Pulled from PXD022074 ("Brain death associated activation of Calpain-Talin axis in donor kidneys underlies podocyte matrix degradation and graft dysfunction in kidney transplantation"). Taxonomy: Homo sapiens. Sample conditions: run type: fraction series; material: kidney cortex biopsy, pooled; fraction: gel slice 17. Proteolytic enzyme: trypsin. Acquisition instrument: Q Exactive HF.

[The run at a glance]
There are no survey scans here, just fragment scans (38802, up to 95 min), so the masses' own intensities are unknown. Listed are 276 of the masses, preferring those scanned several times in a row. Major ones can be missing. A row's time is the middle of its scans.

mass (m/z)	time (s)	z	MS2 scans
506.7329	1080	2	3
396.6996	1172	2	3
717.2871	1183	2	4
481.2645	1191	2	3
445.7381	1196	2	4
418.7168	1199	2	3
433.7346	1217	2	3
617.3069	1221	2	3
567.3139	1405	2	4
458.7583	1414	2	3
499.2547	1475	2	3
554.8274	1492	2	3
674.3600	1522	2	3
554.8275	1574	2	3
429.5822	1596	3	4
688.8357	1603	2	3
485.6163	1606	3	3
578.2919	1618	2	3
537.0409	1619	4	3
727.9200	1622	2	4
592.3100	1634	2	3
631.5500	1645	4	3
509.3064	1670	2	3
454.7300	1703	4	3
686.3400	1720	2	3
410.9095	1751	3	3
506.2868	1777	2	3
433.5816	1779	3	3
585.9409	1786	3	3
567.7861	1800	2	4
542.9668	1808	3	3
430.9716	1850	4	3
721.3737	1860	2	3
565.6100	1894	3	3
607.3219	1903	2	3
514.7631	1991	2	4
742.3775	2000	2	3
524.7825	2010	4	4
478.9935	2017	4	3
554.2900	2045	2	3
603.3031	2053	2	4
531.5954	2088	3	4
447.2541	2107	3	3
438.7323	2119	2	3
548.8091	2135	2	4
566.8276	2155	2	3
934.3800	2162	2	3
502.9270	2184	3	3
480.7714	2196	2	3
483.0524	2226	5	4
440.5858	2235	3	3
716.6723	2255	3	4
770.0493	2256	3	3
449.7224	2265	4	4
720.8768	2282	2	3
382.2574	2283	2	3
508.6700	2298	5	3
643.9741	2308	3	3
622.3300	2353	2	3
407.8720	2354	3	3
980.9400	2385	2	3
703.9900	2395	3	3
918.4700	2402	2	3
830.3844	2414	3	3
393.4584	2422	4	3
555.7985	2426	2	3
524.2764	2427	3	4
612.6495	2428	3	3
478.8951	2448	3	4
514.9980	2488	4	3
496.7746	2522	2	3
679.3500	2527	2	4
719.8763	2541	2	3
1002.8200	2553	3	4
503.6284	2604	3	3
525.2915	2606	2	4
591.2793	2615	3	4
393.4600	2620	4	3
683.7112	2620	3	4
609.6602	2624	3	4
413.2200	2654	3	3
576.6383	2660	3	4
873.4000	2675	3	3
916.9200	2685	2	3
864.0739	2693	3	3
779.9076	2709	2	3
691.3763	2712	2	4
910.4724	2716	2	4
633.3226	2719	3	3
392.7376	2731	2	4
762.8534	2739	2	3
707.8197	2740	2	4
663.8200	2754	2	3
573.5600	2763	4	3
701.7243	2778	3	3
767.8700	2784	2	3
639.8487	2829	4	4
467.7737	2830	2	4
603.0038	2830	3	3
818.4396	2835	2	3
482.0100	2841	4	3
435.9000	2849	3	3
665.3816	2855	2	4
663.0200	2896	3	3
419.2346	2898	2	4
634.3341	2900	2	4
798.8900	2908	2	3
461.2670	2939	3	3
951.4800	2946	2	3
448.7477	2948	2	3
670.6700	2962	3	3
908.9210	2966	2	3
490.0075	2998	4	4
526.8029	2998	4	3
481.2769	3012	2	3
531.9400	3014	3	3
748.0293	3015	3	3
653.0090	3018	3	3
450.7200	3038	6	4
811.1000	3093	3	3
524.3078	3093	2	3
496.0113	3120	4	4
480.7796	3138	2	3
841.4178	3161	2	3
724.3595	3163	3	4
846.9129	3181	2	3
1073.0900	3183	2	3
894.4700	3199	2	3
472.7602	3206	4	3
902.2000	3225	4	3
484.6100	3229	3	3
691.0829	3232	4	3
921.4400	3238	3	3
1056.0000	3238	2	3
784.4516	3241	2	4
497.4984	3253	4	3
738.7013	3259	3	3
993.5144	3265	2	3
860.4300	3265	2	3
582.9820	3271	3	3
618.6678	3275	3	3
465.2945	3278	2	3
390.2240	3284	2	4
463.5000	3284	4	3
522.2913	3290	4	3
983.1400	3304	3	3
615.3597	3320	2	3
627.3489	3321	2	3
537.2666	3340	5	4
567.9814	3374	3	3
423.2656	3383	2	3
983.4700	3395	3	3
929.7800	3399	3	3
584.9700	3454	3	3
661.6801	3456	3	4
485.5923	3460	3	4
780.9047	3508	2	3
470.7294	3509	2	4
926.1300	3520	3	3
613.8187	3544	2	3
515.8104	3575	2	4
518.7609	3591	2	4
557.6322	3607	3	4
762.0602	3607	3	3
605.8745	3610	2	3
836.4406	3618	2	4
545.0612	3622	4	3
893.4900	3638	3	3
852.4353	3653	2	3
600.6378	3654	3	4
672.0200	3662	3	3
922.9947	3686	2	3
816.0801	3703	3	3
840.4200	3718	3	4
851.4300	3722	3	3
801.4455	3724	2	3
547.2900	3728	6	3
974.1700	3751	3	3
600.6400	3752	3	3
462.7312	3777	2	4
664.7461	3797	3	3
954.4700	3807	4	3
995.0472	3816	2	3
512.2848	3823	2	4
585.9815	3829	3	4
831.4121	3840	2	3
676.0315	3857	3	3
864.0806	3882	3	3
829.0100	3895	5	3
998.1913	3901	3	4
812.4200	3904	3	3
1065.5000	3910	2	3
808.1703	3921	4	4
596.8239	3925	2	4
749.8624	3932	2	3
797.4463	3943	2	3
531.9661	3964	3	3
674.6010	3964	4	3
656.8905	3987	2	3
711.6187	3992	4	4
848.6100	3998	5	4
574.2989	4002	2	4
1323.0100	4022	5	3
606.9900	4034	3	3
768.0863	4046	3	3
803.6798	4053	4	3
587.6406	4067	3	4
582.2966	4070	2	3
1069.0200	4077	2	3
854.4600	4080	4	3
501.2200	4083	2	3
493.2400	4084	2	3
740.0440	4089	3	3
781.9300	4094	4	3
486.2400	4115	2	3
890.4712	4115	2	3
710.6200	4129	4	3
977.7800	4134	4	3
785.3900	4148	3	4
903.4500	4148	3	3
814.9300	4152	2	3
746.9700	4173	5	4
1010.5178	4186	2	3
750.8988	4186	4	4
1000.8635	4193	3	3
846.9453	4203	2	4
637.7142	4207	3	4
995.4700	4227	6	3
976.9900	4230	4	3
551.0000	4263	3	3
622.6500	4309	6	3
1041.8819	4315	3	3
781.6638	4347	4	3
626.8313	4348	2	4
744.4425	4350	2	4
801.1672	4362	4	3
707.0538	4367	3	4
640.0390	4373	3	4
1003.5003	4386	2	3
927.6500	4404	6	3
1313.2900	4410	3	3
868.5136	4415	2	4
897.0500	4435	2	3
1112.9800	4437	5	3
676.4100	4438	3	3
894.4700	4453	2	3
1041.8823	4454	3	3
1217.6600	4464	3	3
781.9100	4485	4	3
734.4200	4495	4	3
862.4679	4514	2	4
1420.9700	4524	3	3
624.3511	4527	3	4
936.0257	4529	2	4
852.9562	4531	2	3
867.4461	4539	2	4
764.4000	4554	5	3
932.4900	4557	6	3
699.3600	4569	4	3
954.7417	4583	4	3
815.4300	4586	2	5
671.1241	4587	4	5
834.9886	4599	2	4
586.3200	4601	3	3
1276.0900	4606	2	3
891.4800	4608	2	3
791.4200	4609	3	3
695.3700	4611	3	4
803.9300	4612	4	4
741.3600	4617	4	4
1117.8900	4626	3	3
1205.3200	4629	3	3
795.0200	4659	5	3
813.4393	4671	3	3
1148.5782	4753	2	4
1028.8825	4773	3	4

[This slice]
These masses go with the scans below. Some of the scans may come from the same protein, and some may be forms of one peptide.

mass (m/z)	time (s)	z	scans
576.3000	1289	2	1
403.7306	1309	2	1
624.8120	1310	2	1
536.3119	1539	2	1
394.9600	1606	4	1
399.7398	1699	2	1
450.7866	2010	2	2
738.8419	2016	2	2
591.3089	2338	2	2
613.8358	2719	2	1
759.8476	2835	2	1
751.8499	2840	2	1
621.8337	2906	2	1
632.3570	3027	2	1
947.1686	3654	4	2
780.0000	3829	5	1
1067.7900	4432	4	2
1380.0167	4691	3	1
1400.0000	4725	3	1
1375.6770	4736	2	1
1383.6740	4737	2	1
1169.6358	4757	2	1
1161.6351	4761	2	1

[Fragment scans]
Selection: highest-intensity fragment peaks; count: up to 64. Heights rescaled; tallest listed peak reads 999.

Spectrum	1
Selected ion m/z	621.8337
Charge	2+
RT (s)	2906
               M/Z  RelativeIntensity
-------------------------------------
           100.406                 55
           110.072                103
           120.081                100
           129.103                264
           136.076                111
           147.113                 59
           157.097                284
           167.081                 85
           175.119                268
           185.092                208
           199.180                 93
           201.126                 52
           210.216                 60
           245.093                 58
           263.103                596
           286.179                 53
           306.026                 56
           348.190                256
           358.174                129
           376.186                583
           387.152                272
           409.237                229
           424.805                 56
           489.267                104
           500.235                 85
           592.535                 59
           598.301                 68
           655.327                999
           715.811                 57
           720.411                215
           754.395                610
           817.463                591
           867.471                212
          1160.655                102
Best hit: [Acetyl]-YGLLVGGAASHR [0.80]
From: Nicotinate-nucleotide pyrophosphorylase [carboxylating] (QPRT, Q15274), if the peptide is right
Peak assignments:
110.072 → H immonium
129.103 → int(VG-CO)
136.076 → Y immonium
157.097 → int(VG)
175.119 → y1
245.093 → b2-H2O
263.103 → b2
348.190 → a3
358.174 → b3-H2O
376.186 → b3
489.267 → b4
598.301 → y6
655.327 → y7
754.395 → y8
867.471 → y9

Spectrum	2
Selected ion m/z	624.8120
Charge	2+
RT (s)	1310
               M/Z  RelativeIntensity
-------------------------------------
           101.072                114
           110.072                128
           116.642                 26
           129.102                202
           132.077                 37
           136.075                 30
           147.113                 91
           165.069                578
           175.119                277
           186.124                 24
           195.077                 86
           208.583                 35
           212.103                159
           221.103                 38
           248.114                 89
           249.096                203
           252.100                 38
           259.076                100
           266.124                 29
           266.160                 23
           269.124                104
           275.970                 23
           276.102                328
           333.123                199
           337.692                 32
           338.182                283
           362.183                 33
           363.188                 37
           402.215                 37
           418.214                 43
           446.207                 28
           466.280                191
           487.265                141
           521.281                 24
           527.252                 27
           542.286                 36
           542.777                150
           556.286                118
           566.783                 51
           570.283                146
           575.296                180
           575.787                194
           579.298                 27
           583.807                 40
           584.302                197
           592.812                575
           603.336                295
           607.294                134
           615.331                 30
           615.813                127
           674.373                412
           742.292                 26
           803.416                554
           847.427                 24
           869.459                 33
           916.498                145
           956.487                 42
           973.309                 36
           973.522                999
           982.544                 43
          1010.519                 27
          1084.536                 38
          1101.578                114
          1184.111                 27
Best hit: M[Oxidation]QGLEAHKYR [0.99]
From: Tricarboxylate transport protein, mitochondrial (SLC25A1, P53007)
Peak assignments:
101.072 → Q immonium
110.072 → H immonium
136.075 → Y immonium
175.119 → y1
212.103 → b2-CH4SO
259.076 → b2-NH3
266.160 → int(HK)
269.124 → b3-CH4SO
276.102 → b2
333.123 → b3
337.692 → y5^2
338.182 → y2
402.215 → y6^2
418.214 → a4
446.207 → b4
466.280 → y3
487.265 → y8^2
542.286 → y9-H2O^2
542.777 → y9-NH3^2
592.812 → precursor-CH4SO^2
603.336 → y4
615.813 → precursor-H2O^2
674.373 → y5
803.416 → y6
916.498 → y7
956.487 → y8-NH3
973.522 → y8
1101.578 → y9

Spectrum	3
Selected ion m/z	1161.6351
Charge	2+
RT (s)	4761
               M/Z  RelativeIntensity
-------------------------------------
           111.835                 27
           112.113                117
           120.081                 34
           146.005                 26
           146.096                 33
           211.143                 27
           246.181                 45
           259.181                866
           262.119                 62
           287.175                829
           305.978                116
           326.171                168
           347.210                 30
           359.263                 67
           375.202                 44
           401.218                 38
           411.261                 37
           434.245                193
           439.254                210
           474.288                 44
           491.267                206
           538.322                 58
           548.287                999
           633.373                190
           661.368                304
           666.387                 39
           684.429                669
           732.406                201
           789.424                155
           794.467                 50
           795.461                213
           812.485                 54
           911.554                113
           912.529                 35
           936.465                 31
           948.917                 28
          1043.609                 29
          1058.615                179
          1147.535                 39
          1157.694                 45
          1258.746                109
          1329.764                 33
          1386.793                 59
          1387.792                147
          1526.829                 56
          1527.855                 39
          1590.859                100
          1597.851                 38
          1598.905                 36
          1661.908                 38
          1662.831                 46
Best hit: [Delta:H(2)C(2)]-FLFGGLAGM[Oxidation]GATVFVQPLDLVK [0.90]
From: Mitochondrial 2-oxoglutarate/malate carrier protein (SLC25A11, Q02978)
Peak assignments:
120.081 → F immonium
146.096 → a1
211.143 → int(PL)
246.181 → y2
259.181 → a2
262.119 → int(FGG)
287.175 → b2
326.171 → int(PLD)
359.263 → y3
375.202 → int(FVQ)
434.245 → b3
439.254 → int(PLDL)
474.288 → y4
491.267 → b4
538.322 → int(PLDLV)
548.287 → b5
633.373 → a6
661.368 → b6
684.429 → y6
732.406 → b7
789.424 → b8
794.467 → y7-H2O
795.461 → y7-NH3
812.485 → y7
911.554 → y8
936.465 → b9
1058.615 → y9
1157.694 → y10
1258.746 → y11
1329.764 → y12
1386.793 → y13
1590.859 → y15
1661.908 → y16

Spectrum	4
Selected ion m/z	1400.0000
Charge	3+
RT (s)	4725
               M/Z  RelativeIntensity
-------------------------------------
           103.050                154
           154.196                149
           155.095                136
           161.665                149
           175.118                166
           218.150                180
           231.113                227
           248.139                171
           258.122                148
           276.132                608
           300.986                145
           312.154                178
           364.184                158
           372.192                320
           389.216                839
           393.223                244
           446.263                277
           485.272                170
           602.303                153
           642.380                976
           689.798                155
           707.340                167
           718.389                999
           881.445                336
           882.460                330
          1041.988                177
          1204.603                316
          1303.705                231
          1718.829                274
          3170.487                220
Best hit: QFLLDSGYFSDNILC[Carbamidomethyl]HFC[Carbamidomethyl]ASM[Oxidation]ISGLVTTAASMPVDIAK picked at isotope +2 [0.45]; alternatively QFLLDSGYFSDN[Deamidated]ILC[Carbamidomethyl]HFC[Carbamidomethyl]ASM[Oxidation]ISGLVTTAASMPVDIAK picked at isotope +1 [0.15]
From: Mitochondrial 2-oxoglutarate/malate carrier protein (SLC25A11, Q02978), if the peptide is right
Peak assignments, assuming the first:
218.150 → y2
248.139 → a2
258.122 → b2-H2O
276.132 → b2
312.154 → int(PVD)
372.192 → b3-NH3
389.216 → b3
446.263 → y4
485.272 → b4-NH3
642.380 → y6
1204.603 → y12
1303.705 → y13

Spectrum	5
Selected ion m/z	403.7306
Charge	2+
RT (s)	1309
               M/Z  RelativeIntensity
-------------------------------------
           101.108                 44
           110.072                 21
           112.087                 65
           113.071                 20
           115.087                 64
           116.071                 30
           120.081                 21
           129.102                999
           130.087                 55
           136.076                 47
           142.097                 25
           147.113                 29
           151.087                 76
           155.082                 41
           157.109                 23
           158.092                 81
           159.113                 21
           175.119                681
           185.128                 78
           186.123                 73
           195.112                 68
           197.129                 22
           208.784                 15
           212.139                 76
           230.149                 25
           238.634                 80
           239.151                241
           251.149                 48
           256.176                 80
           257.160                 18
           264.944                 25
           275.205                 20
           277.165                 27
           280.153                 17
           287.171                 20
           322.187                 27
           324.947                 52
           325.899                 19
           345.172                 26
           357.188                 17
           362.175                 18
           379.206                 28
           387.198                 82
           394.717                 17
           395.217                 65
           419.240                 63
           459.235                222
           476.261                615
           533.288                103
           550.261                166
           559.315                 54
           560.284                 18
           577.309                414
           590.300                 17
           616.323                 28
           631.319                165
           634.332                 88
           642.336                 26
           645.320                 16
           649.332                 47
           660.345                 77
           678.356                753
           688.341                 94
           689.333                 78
Best hit: KTTPGFR [0.99]
From: Nicotinate-nucleotide pyrophosphorylase [carboxylating] (QPRT, Q15274)
Peak assignments:
101.108 → a1
112.087 → R-NH3 immonium
120.081 → F immonium
155.082 → int(PG)
157.109 → y1-H2O
158.092 → y1-NH3
175.119 → y1
212.139 → b2-H2O
230.149 → b2
238.634 → y4^2
280.153 → y5-H2O^2
322.187 → y2
379.206 → y3
395.217 → precursor-NH3^2
459.235 → y4-NH3
476.261 → y4
560.284 → y5-NH3
577.309 → y5
660.345 → y6-H2O
678.356 → y6

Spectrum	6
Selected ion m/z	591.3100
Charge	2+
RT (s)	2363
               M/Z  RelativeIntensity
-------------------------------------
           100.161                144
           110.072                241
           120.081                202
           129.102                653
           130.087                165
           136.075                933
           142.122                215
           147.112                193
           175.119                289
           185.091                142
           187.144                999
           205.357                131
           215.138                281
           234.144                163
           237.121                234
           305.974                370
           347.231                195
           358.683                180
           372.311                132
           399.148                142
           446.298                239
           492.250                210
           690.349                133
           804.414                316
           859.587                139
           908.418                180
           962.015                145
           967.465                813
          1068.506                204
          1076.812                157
Best hit: ITYNEDVLSK [0.90]
From: E3 ubiquitin-protein ligase ZNRF2 (ZNRF2, Q8NHG8)
Peak assignments:
129.102 → y1-H2O
130.087 → y1-NH3
136.075 → Y immonium
147.112 → y1
187.144 → a2
215.138 → b2
234.144 → y2
347.231 → y3
446.298 → y4
492.250 → b4
804.414 → y7
967.465 → y8
1068.506 → y9

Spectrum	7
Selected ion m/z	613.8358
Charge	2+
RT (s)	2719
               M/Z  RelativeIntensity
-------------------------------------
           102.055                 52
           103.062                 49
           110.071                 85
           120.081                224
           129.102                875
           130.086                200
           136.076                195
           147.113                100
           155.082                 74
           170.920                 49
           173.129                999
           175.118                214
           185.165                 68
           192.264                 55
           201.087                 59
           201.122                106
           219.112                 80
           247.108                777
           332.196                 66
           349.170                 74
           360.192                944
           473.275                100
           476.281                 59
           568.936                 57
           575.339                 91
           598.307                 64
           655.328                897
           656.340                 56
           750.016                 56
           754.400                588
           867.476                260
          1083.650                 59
Best hit: [Delta:H(2)C(2)]-YGLLVGGAASHR [0.85]
From: Nicotinate-nucleotide pyrophosphorylase [carboxylating] (QPRT, Q15274)
Peak assignments:
110.071 → H immonium
136.076 → Y immonium
175.118 → y1
219.112 → a2
247.108 → b2
332.196 → a3
360.192 → b3
473.275 → b4
598.307 → y6
655.328 → y7
754.400 → y8
867.476 → y9

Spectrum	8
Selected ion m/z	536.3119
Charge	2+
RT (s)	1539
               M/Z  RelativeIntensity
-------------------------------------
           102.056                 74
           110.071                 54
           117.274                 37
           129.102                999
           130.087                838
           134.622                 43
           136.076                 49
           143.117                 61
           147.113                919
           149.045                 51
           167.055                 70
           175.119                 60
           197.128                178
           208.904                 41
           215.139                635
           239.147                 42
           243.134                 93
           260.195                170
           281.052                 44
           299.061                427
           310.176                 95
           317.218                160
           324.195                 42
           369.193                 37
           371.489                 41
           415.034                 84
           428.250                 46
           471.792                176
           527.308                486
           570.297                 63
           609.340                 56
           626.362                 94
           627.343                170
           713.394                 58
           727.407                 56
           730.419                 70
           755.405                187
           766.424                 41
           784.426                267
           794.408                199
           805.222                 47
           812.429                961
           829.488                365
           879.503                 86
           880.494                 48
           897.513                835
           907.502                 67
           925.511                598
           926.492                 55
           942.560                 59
Best hit: EIVREQGLK [0.99]
From: Tricarboxylate transport protein, mitochondrial (SLC25A1, P53007)
Peak assignments:
102.056 → a1
129.102 → y1-H2O
130.087 → y1-NH3
147.113 → y1
215.139 → a2
243.134 → b2
260.195 → y2
317.218 → y3
324.195 → b3-H2O
428.250 → y4-NH3
471.792 → y8^2
527.308 → precursor-H2O^2
609.340 → b5-H2O
627.343 → b5
713.394 → y6-NH3
727.407 → a6
730.419 → y6
755.405 → b6
784.426 → a7
794.408 → b7-H2O
812.429 → b7
829.488 → y7
897.513 → a8
907.502 → b8-H2O
925.511 → b8
942.560 → y8

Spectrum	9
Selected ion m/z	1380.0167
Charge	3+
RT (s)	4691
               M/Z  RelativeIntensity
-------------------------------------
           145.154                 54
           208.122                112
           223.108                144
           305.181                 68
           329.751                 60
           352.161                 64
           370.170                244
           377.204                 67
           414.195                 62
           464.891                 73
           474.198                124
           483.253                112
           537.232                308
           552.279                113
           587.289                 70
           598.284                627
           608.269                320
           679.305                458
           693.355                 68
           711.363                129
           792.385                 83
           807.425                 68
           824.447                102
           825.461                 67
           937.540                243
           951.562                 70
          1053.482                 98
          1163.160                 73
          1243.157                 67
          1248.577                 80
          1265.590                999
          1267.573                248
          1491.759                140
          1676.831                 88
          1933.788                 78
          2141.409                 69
Best hit: SYPGSQLDILIDQGKDDQFLLDGQLLPDNFIAAC[Carbamidomethyl]TEK [0.90]
From: S-formylglutathione hydrolase (ESD, P10768)
Peak assignments:
223.108 → a2
370.170 → int(PGSQ)
377.204 → y3
414.195 → int(IDQG)
474.198 → b5-H2O
483.253 → int(PGSQL)
537.232 → y4
598.284 → int(PGSQLD)
608.269 → y5
679.305 → y6
792.385 → y7
1053.482 → y9
1248.577 → y11-NH3
1265.590 → y11
1491.759 → y13
1676.831 → y15

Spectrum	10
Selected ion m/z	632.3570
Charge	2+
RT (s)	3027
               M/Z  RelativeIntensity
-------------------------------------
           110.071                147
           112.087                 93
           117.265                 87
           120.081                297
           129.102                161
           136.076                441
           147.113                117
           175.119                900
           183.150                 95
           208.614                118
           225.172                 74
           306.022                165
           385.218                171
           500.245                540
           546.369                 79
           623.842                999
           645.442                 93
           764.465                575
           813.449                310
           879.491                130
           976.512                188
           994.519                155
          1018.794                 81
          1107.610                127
Best hit: RLDDSLLYLR [0.99]
From: Large ribosomal subunit protein bL19m (MRPL19, P49406)
Peak assignments:
112.087 → R-NH3 immonium
136.076 → Y immonium
175.119 → y1
385.218 → b3
500.245 → b4
623.842 → precursor-NH3^2
764.465 → y6
813.449 → b7
879.491 → y7
976.512 → b8
994.519 → y8
1107.610 → y9

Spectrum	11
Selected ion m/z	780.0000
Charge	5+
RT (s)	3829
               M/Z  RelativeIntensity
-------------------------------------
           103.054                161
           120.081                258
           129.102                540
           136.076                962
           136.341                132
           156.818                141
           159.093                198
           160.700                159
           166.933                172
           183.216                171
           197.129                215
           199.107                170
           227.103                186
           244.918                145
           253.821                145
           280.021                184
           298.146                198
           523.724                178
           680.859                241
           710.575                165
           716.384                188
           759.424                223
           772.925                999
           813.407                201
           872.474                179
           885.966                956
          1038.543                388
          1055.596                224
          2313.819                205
Best hit: RLDDSLLYLRDALPEYSTFDVNMKPVVQEPNQK picked at isotope +2 [0.45]; alternatively RLDDSLLYLRDALPEYSTFDVN[Deamidated]MKPVVQEPNQK picked at isotope +1 [0.15]
From: Large ribosomal subunit protein bL19m (MRPL19, P49406), if the peptide is right
Peak assignments, assuming the first:
120.081 → F immonium
129.102 → y1-H2O
136.076 → Y immonium
197.129 → int(PV)
680.859 → b11^2
716.384 → b12^2
772.925 → b13^2
813.407 → y14^2
885.966 → b15^2
1038.543 → y9

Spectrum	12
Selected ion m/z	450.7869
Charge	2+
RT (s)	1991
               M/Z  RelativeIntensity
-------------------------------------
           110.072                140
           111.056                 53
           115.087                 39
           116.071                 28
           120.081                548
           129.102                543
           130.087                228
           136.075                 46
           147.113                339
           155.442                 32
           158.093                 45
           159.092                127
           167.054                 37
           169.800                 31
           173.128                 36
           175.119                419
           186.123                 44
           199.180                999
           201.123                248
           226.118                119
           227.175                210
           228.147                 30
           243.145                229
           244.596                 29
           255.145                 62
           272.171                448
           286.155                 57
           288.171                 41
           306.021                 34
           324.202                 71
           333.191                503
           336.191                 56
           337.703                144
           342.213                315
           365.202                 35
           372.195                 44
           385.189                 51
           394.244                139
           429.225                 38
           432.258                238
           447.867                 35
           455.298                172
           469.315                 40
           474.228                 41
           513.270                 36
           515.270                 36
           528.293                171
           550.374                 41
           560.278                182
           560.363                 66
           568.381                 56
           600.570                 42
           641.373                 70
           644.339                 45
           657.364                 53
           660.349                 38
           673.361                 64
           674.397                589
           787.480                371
Best hit: LLNKVWK [0.99]
From: Tricarboxylate transport protein, mitochondrial (SLC25A1, P53007)
Peak assignments:
129.102 → y1-H2O
130.087 → y1-NH3
147.113 → y1
159.092 → W immonium
199.180 → a2
227.175 → b2
243.145 → int(NK)
272.171 → y4-NH3^2
286.155 → int(VW)
333.191 → y2
337.703 → y5^2
342.213 → int(NKV)
394.244 → y6^2
432.258 → y3
455.298 → int(LNKV)
469.315 → b4
528.293 → int(NKVW)
550.374 → b5-H2O
560.363 → y4
568.381 → b5
657.364 → y5-NH3
674.397 → y5
787.480 → y6

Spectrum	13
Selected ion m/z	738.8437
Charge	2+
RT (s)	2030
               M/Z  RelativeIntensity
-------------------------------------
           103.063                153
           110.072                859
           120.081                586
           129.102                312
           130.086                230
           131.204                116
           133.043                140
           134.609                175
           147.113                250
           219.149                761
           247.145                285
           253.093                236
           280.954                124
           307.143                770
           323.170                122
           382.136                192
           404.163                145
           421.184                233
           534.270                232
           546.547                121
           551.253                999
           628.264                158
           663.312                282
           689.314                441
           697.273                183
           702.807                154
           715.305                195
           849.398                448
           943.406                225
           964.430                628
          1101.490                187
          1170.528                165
Best hit: VFEHDSVELNC[Carbamidomethyl]K [0.99]
From: S-formylglutathione hydrolase (ESD, P10768)
Peak assignments:
110.072 → H immonium
120.081 → F immonium
129.102 → y1-H2O
130.086 → y1-NH3
133.043 → C(cam) immonium
147.113 → y1
219.149 → a2
247.145 → b2
253.093 → int(HD)
307.143 → y2
382.136 → int(EHD)
404.163 → y3-NH3
421.184 → y3
534.270 → y4
551.253 → y9^2
628.264 → b5
663.312 → y5
689.314 → y11^2
715.305 → b6
849.398 → y7
943.406 → b8
964.430 → y8
1101.490 → y9
1170.528 → b10

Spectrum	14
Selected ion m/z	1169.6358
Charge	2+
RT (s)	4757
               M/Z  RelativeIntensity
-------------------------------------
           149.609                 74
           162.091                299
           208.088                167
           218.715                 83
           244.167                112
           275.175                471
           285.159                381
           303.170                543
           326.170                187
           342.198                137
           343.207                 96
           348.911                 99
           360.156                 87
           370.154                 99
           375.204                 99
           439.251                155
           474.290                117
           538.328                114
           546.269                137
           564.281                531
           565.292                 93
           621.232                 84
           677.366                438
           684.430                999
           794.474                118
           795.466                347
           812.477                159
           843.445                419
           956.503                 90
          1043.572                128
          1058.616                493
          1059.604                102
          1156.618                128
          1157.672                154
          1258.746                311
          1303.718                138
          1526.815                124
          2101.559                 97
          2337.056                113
Best hit: [Acetyl]-FLFGGLAGM[Oxidation]GATVFVQPLDLVK [0.40]
From: Mitochondrial 2-oxoglutarate/malate carrier protein (SLC25A11, Q02978), if the peptide is right
Peak assignments:
162.091 → a1
275.175 → a2
285.159 → b2-H2O
303.170 → b2
326.170 → int(PLD)
375.204 → int(FVQ)
439.251 → int(PLDL)
474.290 → y4
546.269 → b5-H2O
564.281 → b5
677.366 → b6
684.430 → y6
794.474 → y7-H2O
795.466 → y7-NH3
812.477 → y7
1058.616 → y9
1157.672 → y10
1258.746 → y11

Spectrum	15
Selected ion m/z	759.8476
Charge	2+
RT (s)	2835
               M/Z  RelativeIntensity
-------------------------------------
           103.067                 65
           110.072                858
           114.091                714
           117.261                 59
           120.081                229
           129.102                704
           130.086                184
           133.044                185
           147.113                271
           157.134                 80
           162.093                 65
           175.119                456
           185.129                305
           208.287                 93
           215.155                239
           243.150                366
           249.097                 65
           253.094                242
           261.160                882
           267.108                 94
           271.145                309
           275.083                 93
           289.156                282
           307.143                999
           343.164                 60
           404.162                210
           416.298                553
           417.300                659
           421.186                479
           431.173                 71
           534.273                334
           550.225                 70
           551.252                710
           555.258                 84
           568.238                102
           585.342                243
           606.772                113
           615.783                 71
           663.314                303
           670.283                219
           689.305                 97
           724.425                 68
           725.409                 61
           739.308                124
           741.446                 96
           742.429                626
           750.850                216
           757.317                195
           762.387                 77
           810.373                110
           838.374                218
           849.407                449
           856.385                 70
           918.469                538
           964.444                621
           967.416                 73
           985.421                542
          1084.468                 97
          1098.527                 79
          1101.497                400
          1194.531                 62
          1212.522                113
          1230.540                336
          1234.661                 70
Relative to scan 13, this peptide measures about 42.01 Da heavier. Shared peaks include that scan's y3, y4, y5, y7, y8, y9, y9^2 and y11^2. Moved by the same mass: that scan's b2 to 289.156, b5 to 670.283, b6 to 757.317, b8 to 985.421.
Best hit: [Acetyl]-VFEHDSVELNC[Carbamidomethyl]K [0.85]
From: S-formylglutathione hydrolase (ESD, P10768)
Peak assignments:
110.072 → H immonium
114.091 → a1
120.081 → F immonium
129.102 → y1-H2O
130.086 → y1-NH3
133.044 → C(cam) immonium
147.113 → y1
249.097 → int(EH-H2O)
253.094 → int(HD)
261.160 → a2
267.108 → int(EH)
271.145 → b2-H2O
275.083 → int(NC[Carbamidomethyl])
289.156 → b2
307.143 → y2
404.162 → y3-NH3
421.186 → y3
534.273 → y4
551.252 → y9^2
555.258 → b4
606.772 → b10^2
615.783 → y10^2
663.314 → y5
670.283 → b5
689.305 → y11^2
739.308 → b6-H2O
750.850 → precursor-H2O^2
757.317 → b6
762.387 → y6
838.374 → b7-H2O
849.407 → y7
856.385 → b7
964.444 → y8
967.416 → b8-H2O
985.421 → b8
1084.468 → y9-NH3
1098.527 → b9
1101.497 → y9
1194.531 → b10-H2O
1212.522 → y10-H2O
1230.540 → y10

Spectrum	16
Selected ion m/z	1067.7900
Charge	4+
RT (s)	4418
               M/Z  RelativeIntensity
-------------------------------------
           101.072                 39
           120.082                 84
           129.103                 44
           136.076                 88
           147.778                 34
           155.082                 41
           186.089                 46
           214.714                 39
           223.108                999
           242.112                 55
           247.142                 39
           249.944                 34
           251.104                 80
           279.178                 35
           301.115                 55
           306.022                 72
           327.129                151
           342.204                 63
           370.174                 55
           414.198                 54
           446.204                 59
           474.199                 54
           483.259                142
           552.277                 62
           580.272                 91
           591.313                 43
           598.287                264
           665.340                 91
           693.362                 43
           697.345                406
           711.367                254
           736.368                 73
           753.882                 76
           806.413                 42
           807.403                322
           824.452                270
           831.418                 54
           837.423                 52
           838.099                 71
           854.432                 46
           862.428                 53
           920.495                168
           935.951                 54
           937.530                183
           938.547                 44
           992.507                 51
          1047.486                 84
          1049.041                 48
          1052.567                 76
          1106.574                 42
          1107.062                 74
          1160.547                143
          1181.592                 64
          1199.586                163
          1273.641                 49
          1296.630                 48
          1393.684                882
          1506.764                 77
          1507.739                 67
Best hit: SYPGSQLDILIDQGKDDQFLLDGQLLPDNFIAAC[Carbamidomethyl]TEKK picked at isotope +2 [0.50]
From: S-formylglutathione hydrolase (ESD, P10768), if the peptide is right
Peak assignments:
101.072 → Q immonium
120.082 → F immonium
129.103 → y1-H2O
136.076 → Y immonium
155.082 → int(PG)
186.089 → int(QG)
223.108 → a2
242.112 → int(PGS)
251.104 → b2
301.115 → int(DQG)
327.129 → int(PDN)
342.204 → int(LDI)
370.174 → int(PGSQ)
414.198 → int(IDQG)
474.199 → b5-H2O
483.259 → int(PGSQL)
591.313 → y10^2
598.287 → int(PGSQLD)
665.340 → y5
697.345 → y12^2
736.368 → y6
753.882 → y13^2
807.403 → y7
920.495 → y8
1181.592 → y10
1296.630 → y11
1393.684 → y12
1506.764 → y13

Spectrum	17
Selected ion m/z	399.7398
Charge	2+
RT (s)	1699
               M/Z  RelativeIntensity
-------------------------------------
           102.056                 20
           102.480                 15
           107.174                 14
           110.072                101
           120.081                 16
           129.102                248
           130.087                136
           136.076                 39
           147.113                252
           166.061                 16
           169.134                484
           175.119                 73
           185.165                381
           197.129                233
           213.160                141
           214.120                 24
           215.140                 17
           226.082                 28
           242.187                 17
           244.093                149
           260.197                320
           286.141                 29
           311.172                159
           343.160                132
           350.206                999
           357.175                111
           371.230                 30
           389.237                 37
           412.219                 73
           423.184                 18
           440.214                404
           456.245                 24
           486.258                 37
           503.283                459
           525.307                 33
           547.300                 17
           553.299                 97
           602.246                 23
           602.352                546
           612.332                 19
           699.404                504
Best hit: VPVNELK [0.99]
From: Large ribosomal subunit protein bL19m (MRPL19, P49406)
Peak assignments:
102.056 → E immonium
129.102 → y1-H2O
130.087 → y1-NH3
147.113 → y1
169.134 → a2
197.129 → b2
214.120 → int(VN)
226.082 → int(NE-H2O)
242.187 → y2-H2O
244.093 → int(NE)
260.197 → y2
311.172 → int(PVN)
343.160 → int(VNE)
350.206 → y6^2
357.175 → int(NEL)
371.230 → y3-H2O
389.237 → y3
440.214 → int(PVNE)
456.245 → int(VNEL)
486.258 → y4-NH3
503.283 → y4
553.299 → int(PVNEL)
602.352 → y5
699.404 → y6

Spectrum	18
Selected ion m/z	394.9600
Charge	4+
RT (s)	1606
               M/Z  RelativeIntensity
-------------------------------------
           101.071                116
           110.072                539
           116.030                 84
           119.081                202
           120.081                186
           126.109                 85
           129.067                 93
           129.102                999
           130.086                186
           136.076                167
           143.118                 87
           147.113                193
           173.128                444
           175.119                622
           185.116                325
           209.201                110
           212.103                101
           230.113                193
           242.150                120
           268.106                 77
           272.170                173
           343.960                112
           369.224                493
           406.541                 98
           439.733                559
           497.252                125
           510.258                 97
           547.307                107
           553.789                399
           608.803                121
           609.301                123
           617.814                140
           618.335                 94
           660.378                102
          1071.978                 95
Best hit: TQLQLDERSHPPR [0.99]
From: Tricarboxylate transport protein, mitochondrial (SLC25A1, P53007)
Peak assignments:
101.071 → Q immonium
110.072 → H immonium
175.119 → y1
185.116 → y3^2
212.103 → b2-H2O
230.113 → b2
242.150 → int(QL)
272.170 → y2
369.224 → y3
439.733 → y7^2
497.252 → y8^2
553.789 → y9^2
608.803 → y10-H2O^2
609.301 → y10-NH3^2
617.814 → y10^2

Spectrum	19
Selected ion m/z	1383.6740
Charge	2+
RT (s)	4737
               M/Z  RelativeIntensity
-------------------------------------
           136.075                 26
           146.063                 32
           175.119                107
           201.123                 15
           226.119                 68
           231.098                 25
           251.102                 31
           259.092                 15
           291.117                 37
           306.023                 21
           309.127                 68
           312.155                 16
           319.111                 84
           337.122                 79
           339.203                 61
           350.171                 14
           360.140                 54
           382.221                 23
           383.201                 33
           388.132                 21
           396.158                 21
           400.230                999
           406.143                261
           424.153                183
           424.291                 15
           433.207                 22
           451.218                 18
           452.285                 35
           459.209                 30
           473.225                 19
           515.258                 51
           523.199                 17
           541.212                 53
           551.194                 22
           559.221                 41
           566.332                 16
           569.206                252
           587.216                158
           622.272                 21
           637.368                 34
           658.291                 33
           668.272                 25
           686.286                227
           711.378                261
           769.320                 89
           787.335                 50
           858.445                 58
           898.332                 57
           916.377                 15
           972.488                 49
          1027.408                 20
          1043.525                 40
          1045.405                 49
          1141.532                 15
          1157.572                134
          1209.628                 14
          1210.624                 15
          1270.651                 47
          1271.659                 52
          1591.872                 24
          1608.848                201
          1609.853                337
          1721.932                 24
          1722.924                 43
Best hit: [Delta:H(2)C(2)]-M[Oxidation]YSYVTEELPQLINANFPVDPQR [0.90]
From: S-formylglutathione hydrolase (ESD, P10768)
Peak assignments:
136.075 → Y immonium
146.063 → a1
175.119 → y1
201.123 → int(VT)
226.119 → int(PQ)
231.098 → int(TE)
251.102 → int(YS)
259.092 → int(EE)
309.127 → a2
312.155 → int(PVD)
319.111 → b2-H2O
337.122 → b2
339.203 → int(LPQ)
350.171 → int(SYV)
360.140 → int(TEE)
382.221 → y3-H2O
383.201 → y3-NH3
396.158 → a3
400.230 → y3
406.143 → b3-H2O
424.153 → b3
451.218 → int(SYVT)
452.285 → int(LPQL)
459.209 → int(VTEE)
473.225 → int(TEEL)
515.258 → y4
559.221 → a4
566.332 → int(PQLIN)
569.206 → b4-H2O
587.216 → b4
637.368 → int(PQLINA)
658.291 → a5
668.272 → b5-H2O
686.286 → b5
711.378 → y6
769.320 → b6-H2O
787.335 → b6
858.445 → y7
916.377 → b7
972.488 → y8
1027.408 → b8-H2O
1043.525 → y9
1157.572 → y10
1270.651 → y11
1271.659 → y11 isotope
1608.848 → y14
1609.853 → y14 isotope
1721.932 → y15
1722.924 → y15 isotope

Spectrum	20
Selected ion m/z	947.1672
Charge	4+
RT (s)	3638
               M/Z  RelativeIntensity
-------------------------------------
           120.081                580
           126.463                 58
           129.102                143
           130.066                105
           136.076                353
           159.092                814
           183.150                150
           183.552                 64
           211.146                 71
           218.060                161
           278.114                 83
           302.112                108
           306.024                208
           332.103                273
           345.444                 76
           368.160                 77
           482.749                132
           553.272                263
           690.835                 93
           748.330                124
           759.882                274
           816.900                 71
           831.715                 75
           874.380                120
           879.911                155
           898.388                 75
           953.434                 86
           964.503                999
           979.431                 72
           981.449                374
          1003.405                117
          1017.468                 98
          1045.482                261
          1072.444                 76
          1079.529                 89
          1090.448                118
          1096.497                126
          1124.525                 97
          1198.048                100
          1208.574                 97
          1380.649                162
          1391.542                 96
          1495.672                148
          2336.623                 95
Best hit: GC[Carbamidomethyl]NIKGEDESWDFGTGAGFYVDATEDPWKTNYR [0.90]
From: S-formylglutathione hydrolase (ESD, P10768)
Peak assignments:
120.081 → F immonium
136.076 → Y immonium
159.092 → W immonium
218.060 → b2
278.114 → int(NY)
302.112 → int(WD)
332.103 → b3
368.160 → int(GFY)
482.749 → y7^2
553.272 → y4
690.835 → y11^2
748.330 → y12^2
874.380 → b8
964.503 → y7
981.449 → y16^2
1003.405 → b9
1045.482 → y18^2
1072.444 → b10-H2O
1079.529 → y8
1090.448 → b10
1124.525 → y20^2
1198.048 → y21^2
1208.574 → y9
1380.649 → y11
1391.542 → b12
1495.672 → y12

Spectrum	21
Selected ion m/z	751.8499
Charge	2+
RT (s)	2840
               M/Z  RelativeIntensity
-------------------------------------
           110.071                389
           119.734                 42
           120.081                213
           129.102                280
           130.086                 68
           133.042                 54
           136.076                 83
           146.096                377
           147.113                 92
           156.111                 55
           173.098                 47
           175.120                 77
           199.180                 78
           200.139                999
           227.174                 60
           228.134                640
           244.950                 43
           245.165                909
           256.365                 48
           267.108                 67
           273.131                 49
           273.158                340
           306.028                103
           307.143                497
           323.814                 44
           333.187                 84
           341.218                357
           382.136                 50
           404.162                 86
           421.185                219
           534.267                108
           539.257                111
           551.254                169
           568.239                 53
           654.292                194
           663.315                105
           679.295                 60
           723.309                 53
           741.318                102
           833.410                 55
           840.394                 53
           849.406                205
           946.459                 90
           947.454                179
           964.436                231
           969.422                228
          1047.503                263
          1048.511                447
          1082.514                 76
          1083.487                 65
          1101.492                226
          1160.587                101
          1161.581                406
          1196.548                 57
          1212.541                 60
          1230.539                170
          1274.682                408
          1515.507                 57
Against scan 13, the neutral mass is about 26.01 Da heavier. Recurring here: that scan's y2, y3, y4, y5, y7, y8, y9 and y9^2. Shifted by that mass: scan 13's b2 to 273.158, b5 to 654.292, b6 to 741.318, b8 to 969.422, b10 to 1196.548.
Best hit: [Delta:H(2)C(2)]-VFEHDSVELNC[Carbamidomethyl]K [0.80]
From: S-formylglutathione hydrolase (ESD, P10768), if the peptide is right
Peak assignments:
110.071 → H immonium
120.081 → F immonium
129.102 → y1-H2O
130.086 → y1-NH3
133.042 → C(cam) immonium
147.113 → y1
200.139 → int(LN-CO)
228.134 → int(LN)
245.165 → a2
267.108 → int(EH)
273.158 → b2
307.143 → y2
382.136 → int(EHD)
404.162 → y3-NH3
421.185 → y3
534.267 → y4
539.257 → b4
551.254 → y9^2
654.292 → b5
663.315 → y5
723.309 → b6-H2O
741.318 → b6
840.394 → b7
849.406 → y7
964.436 → y8
969.422 → b8
1082.514 → b9
1083.487 → y9-H2O
1101.492 → y9
1196.548 → b10
1212.541 → y10-H2O
1230.539 → y10

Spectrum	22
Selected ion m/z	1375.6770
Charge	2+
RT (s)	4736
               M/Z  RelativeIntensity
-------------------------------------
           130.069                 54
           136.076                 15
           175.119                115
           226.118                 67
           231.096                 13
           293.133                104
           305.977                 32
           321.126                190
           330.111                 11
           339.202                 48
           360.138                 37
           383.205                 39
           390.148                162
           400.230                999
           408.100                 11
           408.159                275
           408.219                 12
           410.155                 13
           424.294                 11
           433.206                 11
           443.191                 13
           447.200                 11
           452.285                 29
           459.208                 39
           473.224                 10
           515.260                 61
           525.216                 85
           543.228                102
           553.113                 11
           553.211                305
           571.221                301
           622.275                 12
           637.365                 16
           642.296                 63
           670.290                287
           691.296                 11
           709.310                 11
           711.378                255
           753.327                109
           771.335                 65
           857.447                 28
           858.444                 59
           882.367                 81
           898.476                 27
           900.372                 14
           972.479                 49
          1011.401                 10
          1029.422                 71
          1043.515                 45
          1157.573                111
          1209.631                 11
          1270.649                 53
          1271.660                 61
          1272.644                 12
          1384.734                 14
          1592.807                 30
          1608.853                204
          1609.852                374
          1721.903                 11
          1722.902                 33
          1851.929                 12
Against scan 19, the neutral mass is about 15.99 Da lighter. Shared peaks include scan 19's y4, y6, y7, y8, y9, y10, y11 and y14. Shifted by that mass: that scan's b2 to 321.126, b3 to 408.159, b4 to 571.221, b5 to 670.290, b6 to 771.335.
Best hit: [Delta:H(2)C(2)]-MYSYVTEELPQLINANFPVDPQR [0.90]
From: S-formylglutathione hydrolase (ESD, P10768)
Peak assignments:
130.069 → a1
136.076 → Y immonium
175.119 → y1
226.118 → int(PQ)
231.096 → int(TE)
293.133 → a2
321.126 → b2
339.202 → int(LPQ)
360.138 → int(TEE)
383.205 → y3-NH3
390.148 → b3-H2O
400.230 → y3
408.159 → b3
447.200 → int(NANF)
452.285 → int(LPQL)
459.208 → int(VTEE)
473.224 → int(TEEL)
515.260 → y4
543.228 → a4
553.211 → b4-H2O
571.221 → b4
637.365 → int(PQLINA)
642.296 → a5
670.290 → b5
711.378 → y6
753.327 → b6-H2O
771.335 → b6
858.444 → y7
882.367 → b7-H2O
900.372 → b7
972.479 → y8
1011.401 → b8-H2O
1029.422 → b8
1043.515 → y9
1157.573 → y10
1270.649 → y11
1271.660 → y11 isotope
1608.853 → y14
1609.852 → y14 isotope

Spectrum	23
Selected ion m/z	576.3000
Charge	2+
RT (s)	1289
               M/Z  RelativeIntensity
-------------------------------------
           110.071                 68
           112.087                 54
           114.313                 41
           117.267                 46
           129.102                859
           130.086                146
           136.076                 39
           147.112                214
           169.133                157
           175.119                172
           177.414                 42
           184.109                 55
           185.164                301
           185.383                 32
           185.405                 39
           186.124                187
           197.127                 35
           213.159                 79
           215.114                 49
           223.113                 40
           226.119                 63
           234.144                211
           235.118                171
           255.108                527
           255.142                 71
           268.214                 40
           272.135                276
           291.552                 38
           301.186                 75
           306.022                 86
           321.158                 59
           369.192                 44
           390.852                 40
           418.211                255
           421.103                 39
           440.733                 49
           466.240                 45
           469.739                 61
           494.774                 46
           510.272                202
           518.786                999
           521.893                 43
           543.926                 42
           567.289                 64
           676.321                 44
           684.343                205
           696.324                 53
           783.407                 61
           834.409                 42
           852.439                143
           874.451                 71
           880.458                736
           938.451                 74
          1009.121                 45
Best hit: DRPVGGSPGGPR [0.90]
From: E3 ubiquitin-protein ligase ZNRF2 (ZNRF2, Q8NHG8)
Peak assignments:
112.087 → R-NH3 immonium
169.133 → int(PV-CO)
175.119 → y1
197.127 → int(PV)
255.108 → b2-NH3
255.142 → y2-NH3
272.135 → b2
369.192 → b3
440.733 → y10^2
466.240 → y5-NH3
510.272 → y11-NH3^2
518.786 → y11^2
567.289 → precursor-H2O^2
684.343 → y8
783.407 → y9
880.458 → y10

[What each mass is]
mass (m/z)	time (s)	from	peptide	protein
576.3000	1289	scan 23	DRPVGGSPGGPR	ZNRF2
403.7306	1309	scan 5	KTTPGFR	QPRT
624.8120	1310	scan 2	M[Oxidation]QGLEAHKYR	SLC25A1
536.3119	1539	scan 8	EIVREQGLK	SLC25A1
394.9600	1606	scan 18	TQLQLDERSHPPR	SLC25A1
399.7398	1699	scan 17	VPVNELK	MRPL19
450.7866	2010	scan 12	LLNKVWK	SLC25A1
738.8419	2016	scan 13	VFEHDSVELNC[Carbamidomethyl]K	ESD
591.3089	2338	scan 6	ITYNEDVLSK	ZNRF2
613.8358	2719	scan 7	[Delta:H(2)C(2)]-YGLLVGGAASHR	QPRT
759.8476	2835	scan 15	[Acetyl]-VFEHDSVELNC[Carbamidomethyl]K	ESD
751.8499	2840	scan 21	[Delta:H(2)C(2)]-VFEHDSVELNC[Carbamidomethyl]K (uncertain)	ESD, if the peptide is right
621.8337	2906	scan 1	[Acetyl]-YGLLVGGAASHR (uncertain)	QPRT, if the peptide is right
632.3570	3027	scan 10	RLDDSLLYLR	MRPL19
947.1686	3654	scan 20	GC[Carbamidomethyl]NIKGEDESWDFGTGAGFYVDATEDPWKTNYR	ESD
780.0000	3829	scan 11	RLDDSLLYLRDALPEYSTFDVNMKPVVQEPNQK picked at isotope +2 (only a guess)	MRPL19, if the peptide is right
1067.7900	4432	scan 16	SYPGSQLDILIDQGKDDQFLLDGQLLPDNFIAAC[Carbamidomethyl]TEKK picked at isotope +2 (uncertain)	ESD, if the peptide is right
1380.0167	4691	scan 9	SYPGSQLDILIDQGKDDQFLLDGQLLPDNFIAAC[Carbamidomethyl]TEK	ESD
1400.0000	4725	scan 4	QFLLDSGYFSDNILC[Carbamidomethyl]HFC[Carbamidomethyl]ASM[Oxidation]ISGLVTTAASMPVDIAK picked at isotope +2 (only a guess)	SLC25A11, if the peptide is right
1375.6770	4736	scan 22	[Delta:H(2)C(2)]-MYSYVTEELPQLINANFPVDPQR	ESD
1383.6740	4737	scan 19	[Delta:H(2)C(2)]-M[Oxidation]YSYVTEELPQLINANFPVDPQR	ESD
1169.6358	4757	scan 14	[Acetyl]-FLFGGLAGM[Oxidation]GATVFVQPLDLVK (only a guess)	SLC25A11, if the peptide is right
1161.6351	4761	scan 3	[Delta:H(2)C(2)]-FLFGGLAGM[Oxidation]GATVFVQPLDLVK	SLC25A11

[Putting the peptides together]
- Scans 2, 8, 12 and 18: 4 peptides of Tricarboxylate transport protein, mitochondrial (SLC25A1, P53007). These scans cover residues 51-63, 170-178, 248-257 and 303-309 of its 311 residues.
- Scans 5 and 7: 2 peptides of Nicotinate-nucleotide pyrophosphorylase [carboxylating] (QPRT, Q15274). These scans cover residues 139-145 and 150-161 of its 297 residues. Scan 1 may belong here too.
- Scans 6 and 23: 2 peptides of E3 ubiquitin-protein ligase ZNRF2 (ZNRF2, Q8NHG8). These scans cover residues 129-140 and 185-194 of its 242 residues.
- Scans 9, 13, 15, 19, 20 and 22: 4 peptides of S-formylglutathione hydrolase (ESD, P10768). These scans cover residues 18-29, 87-142 and 210-246 of its 282 residues. Scans 16 and 21 may belong here too.
- Scans 10 and 17: 2 peptides of Large ribosomal subunit protein bL19m (MRPL19, P49406). These scans cover residues 182-191 and 215-221 of its 292 residues. Scan 11 may belong here too.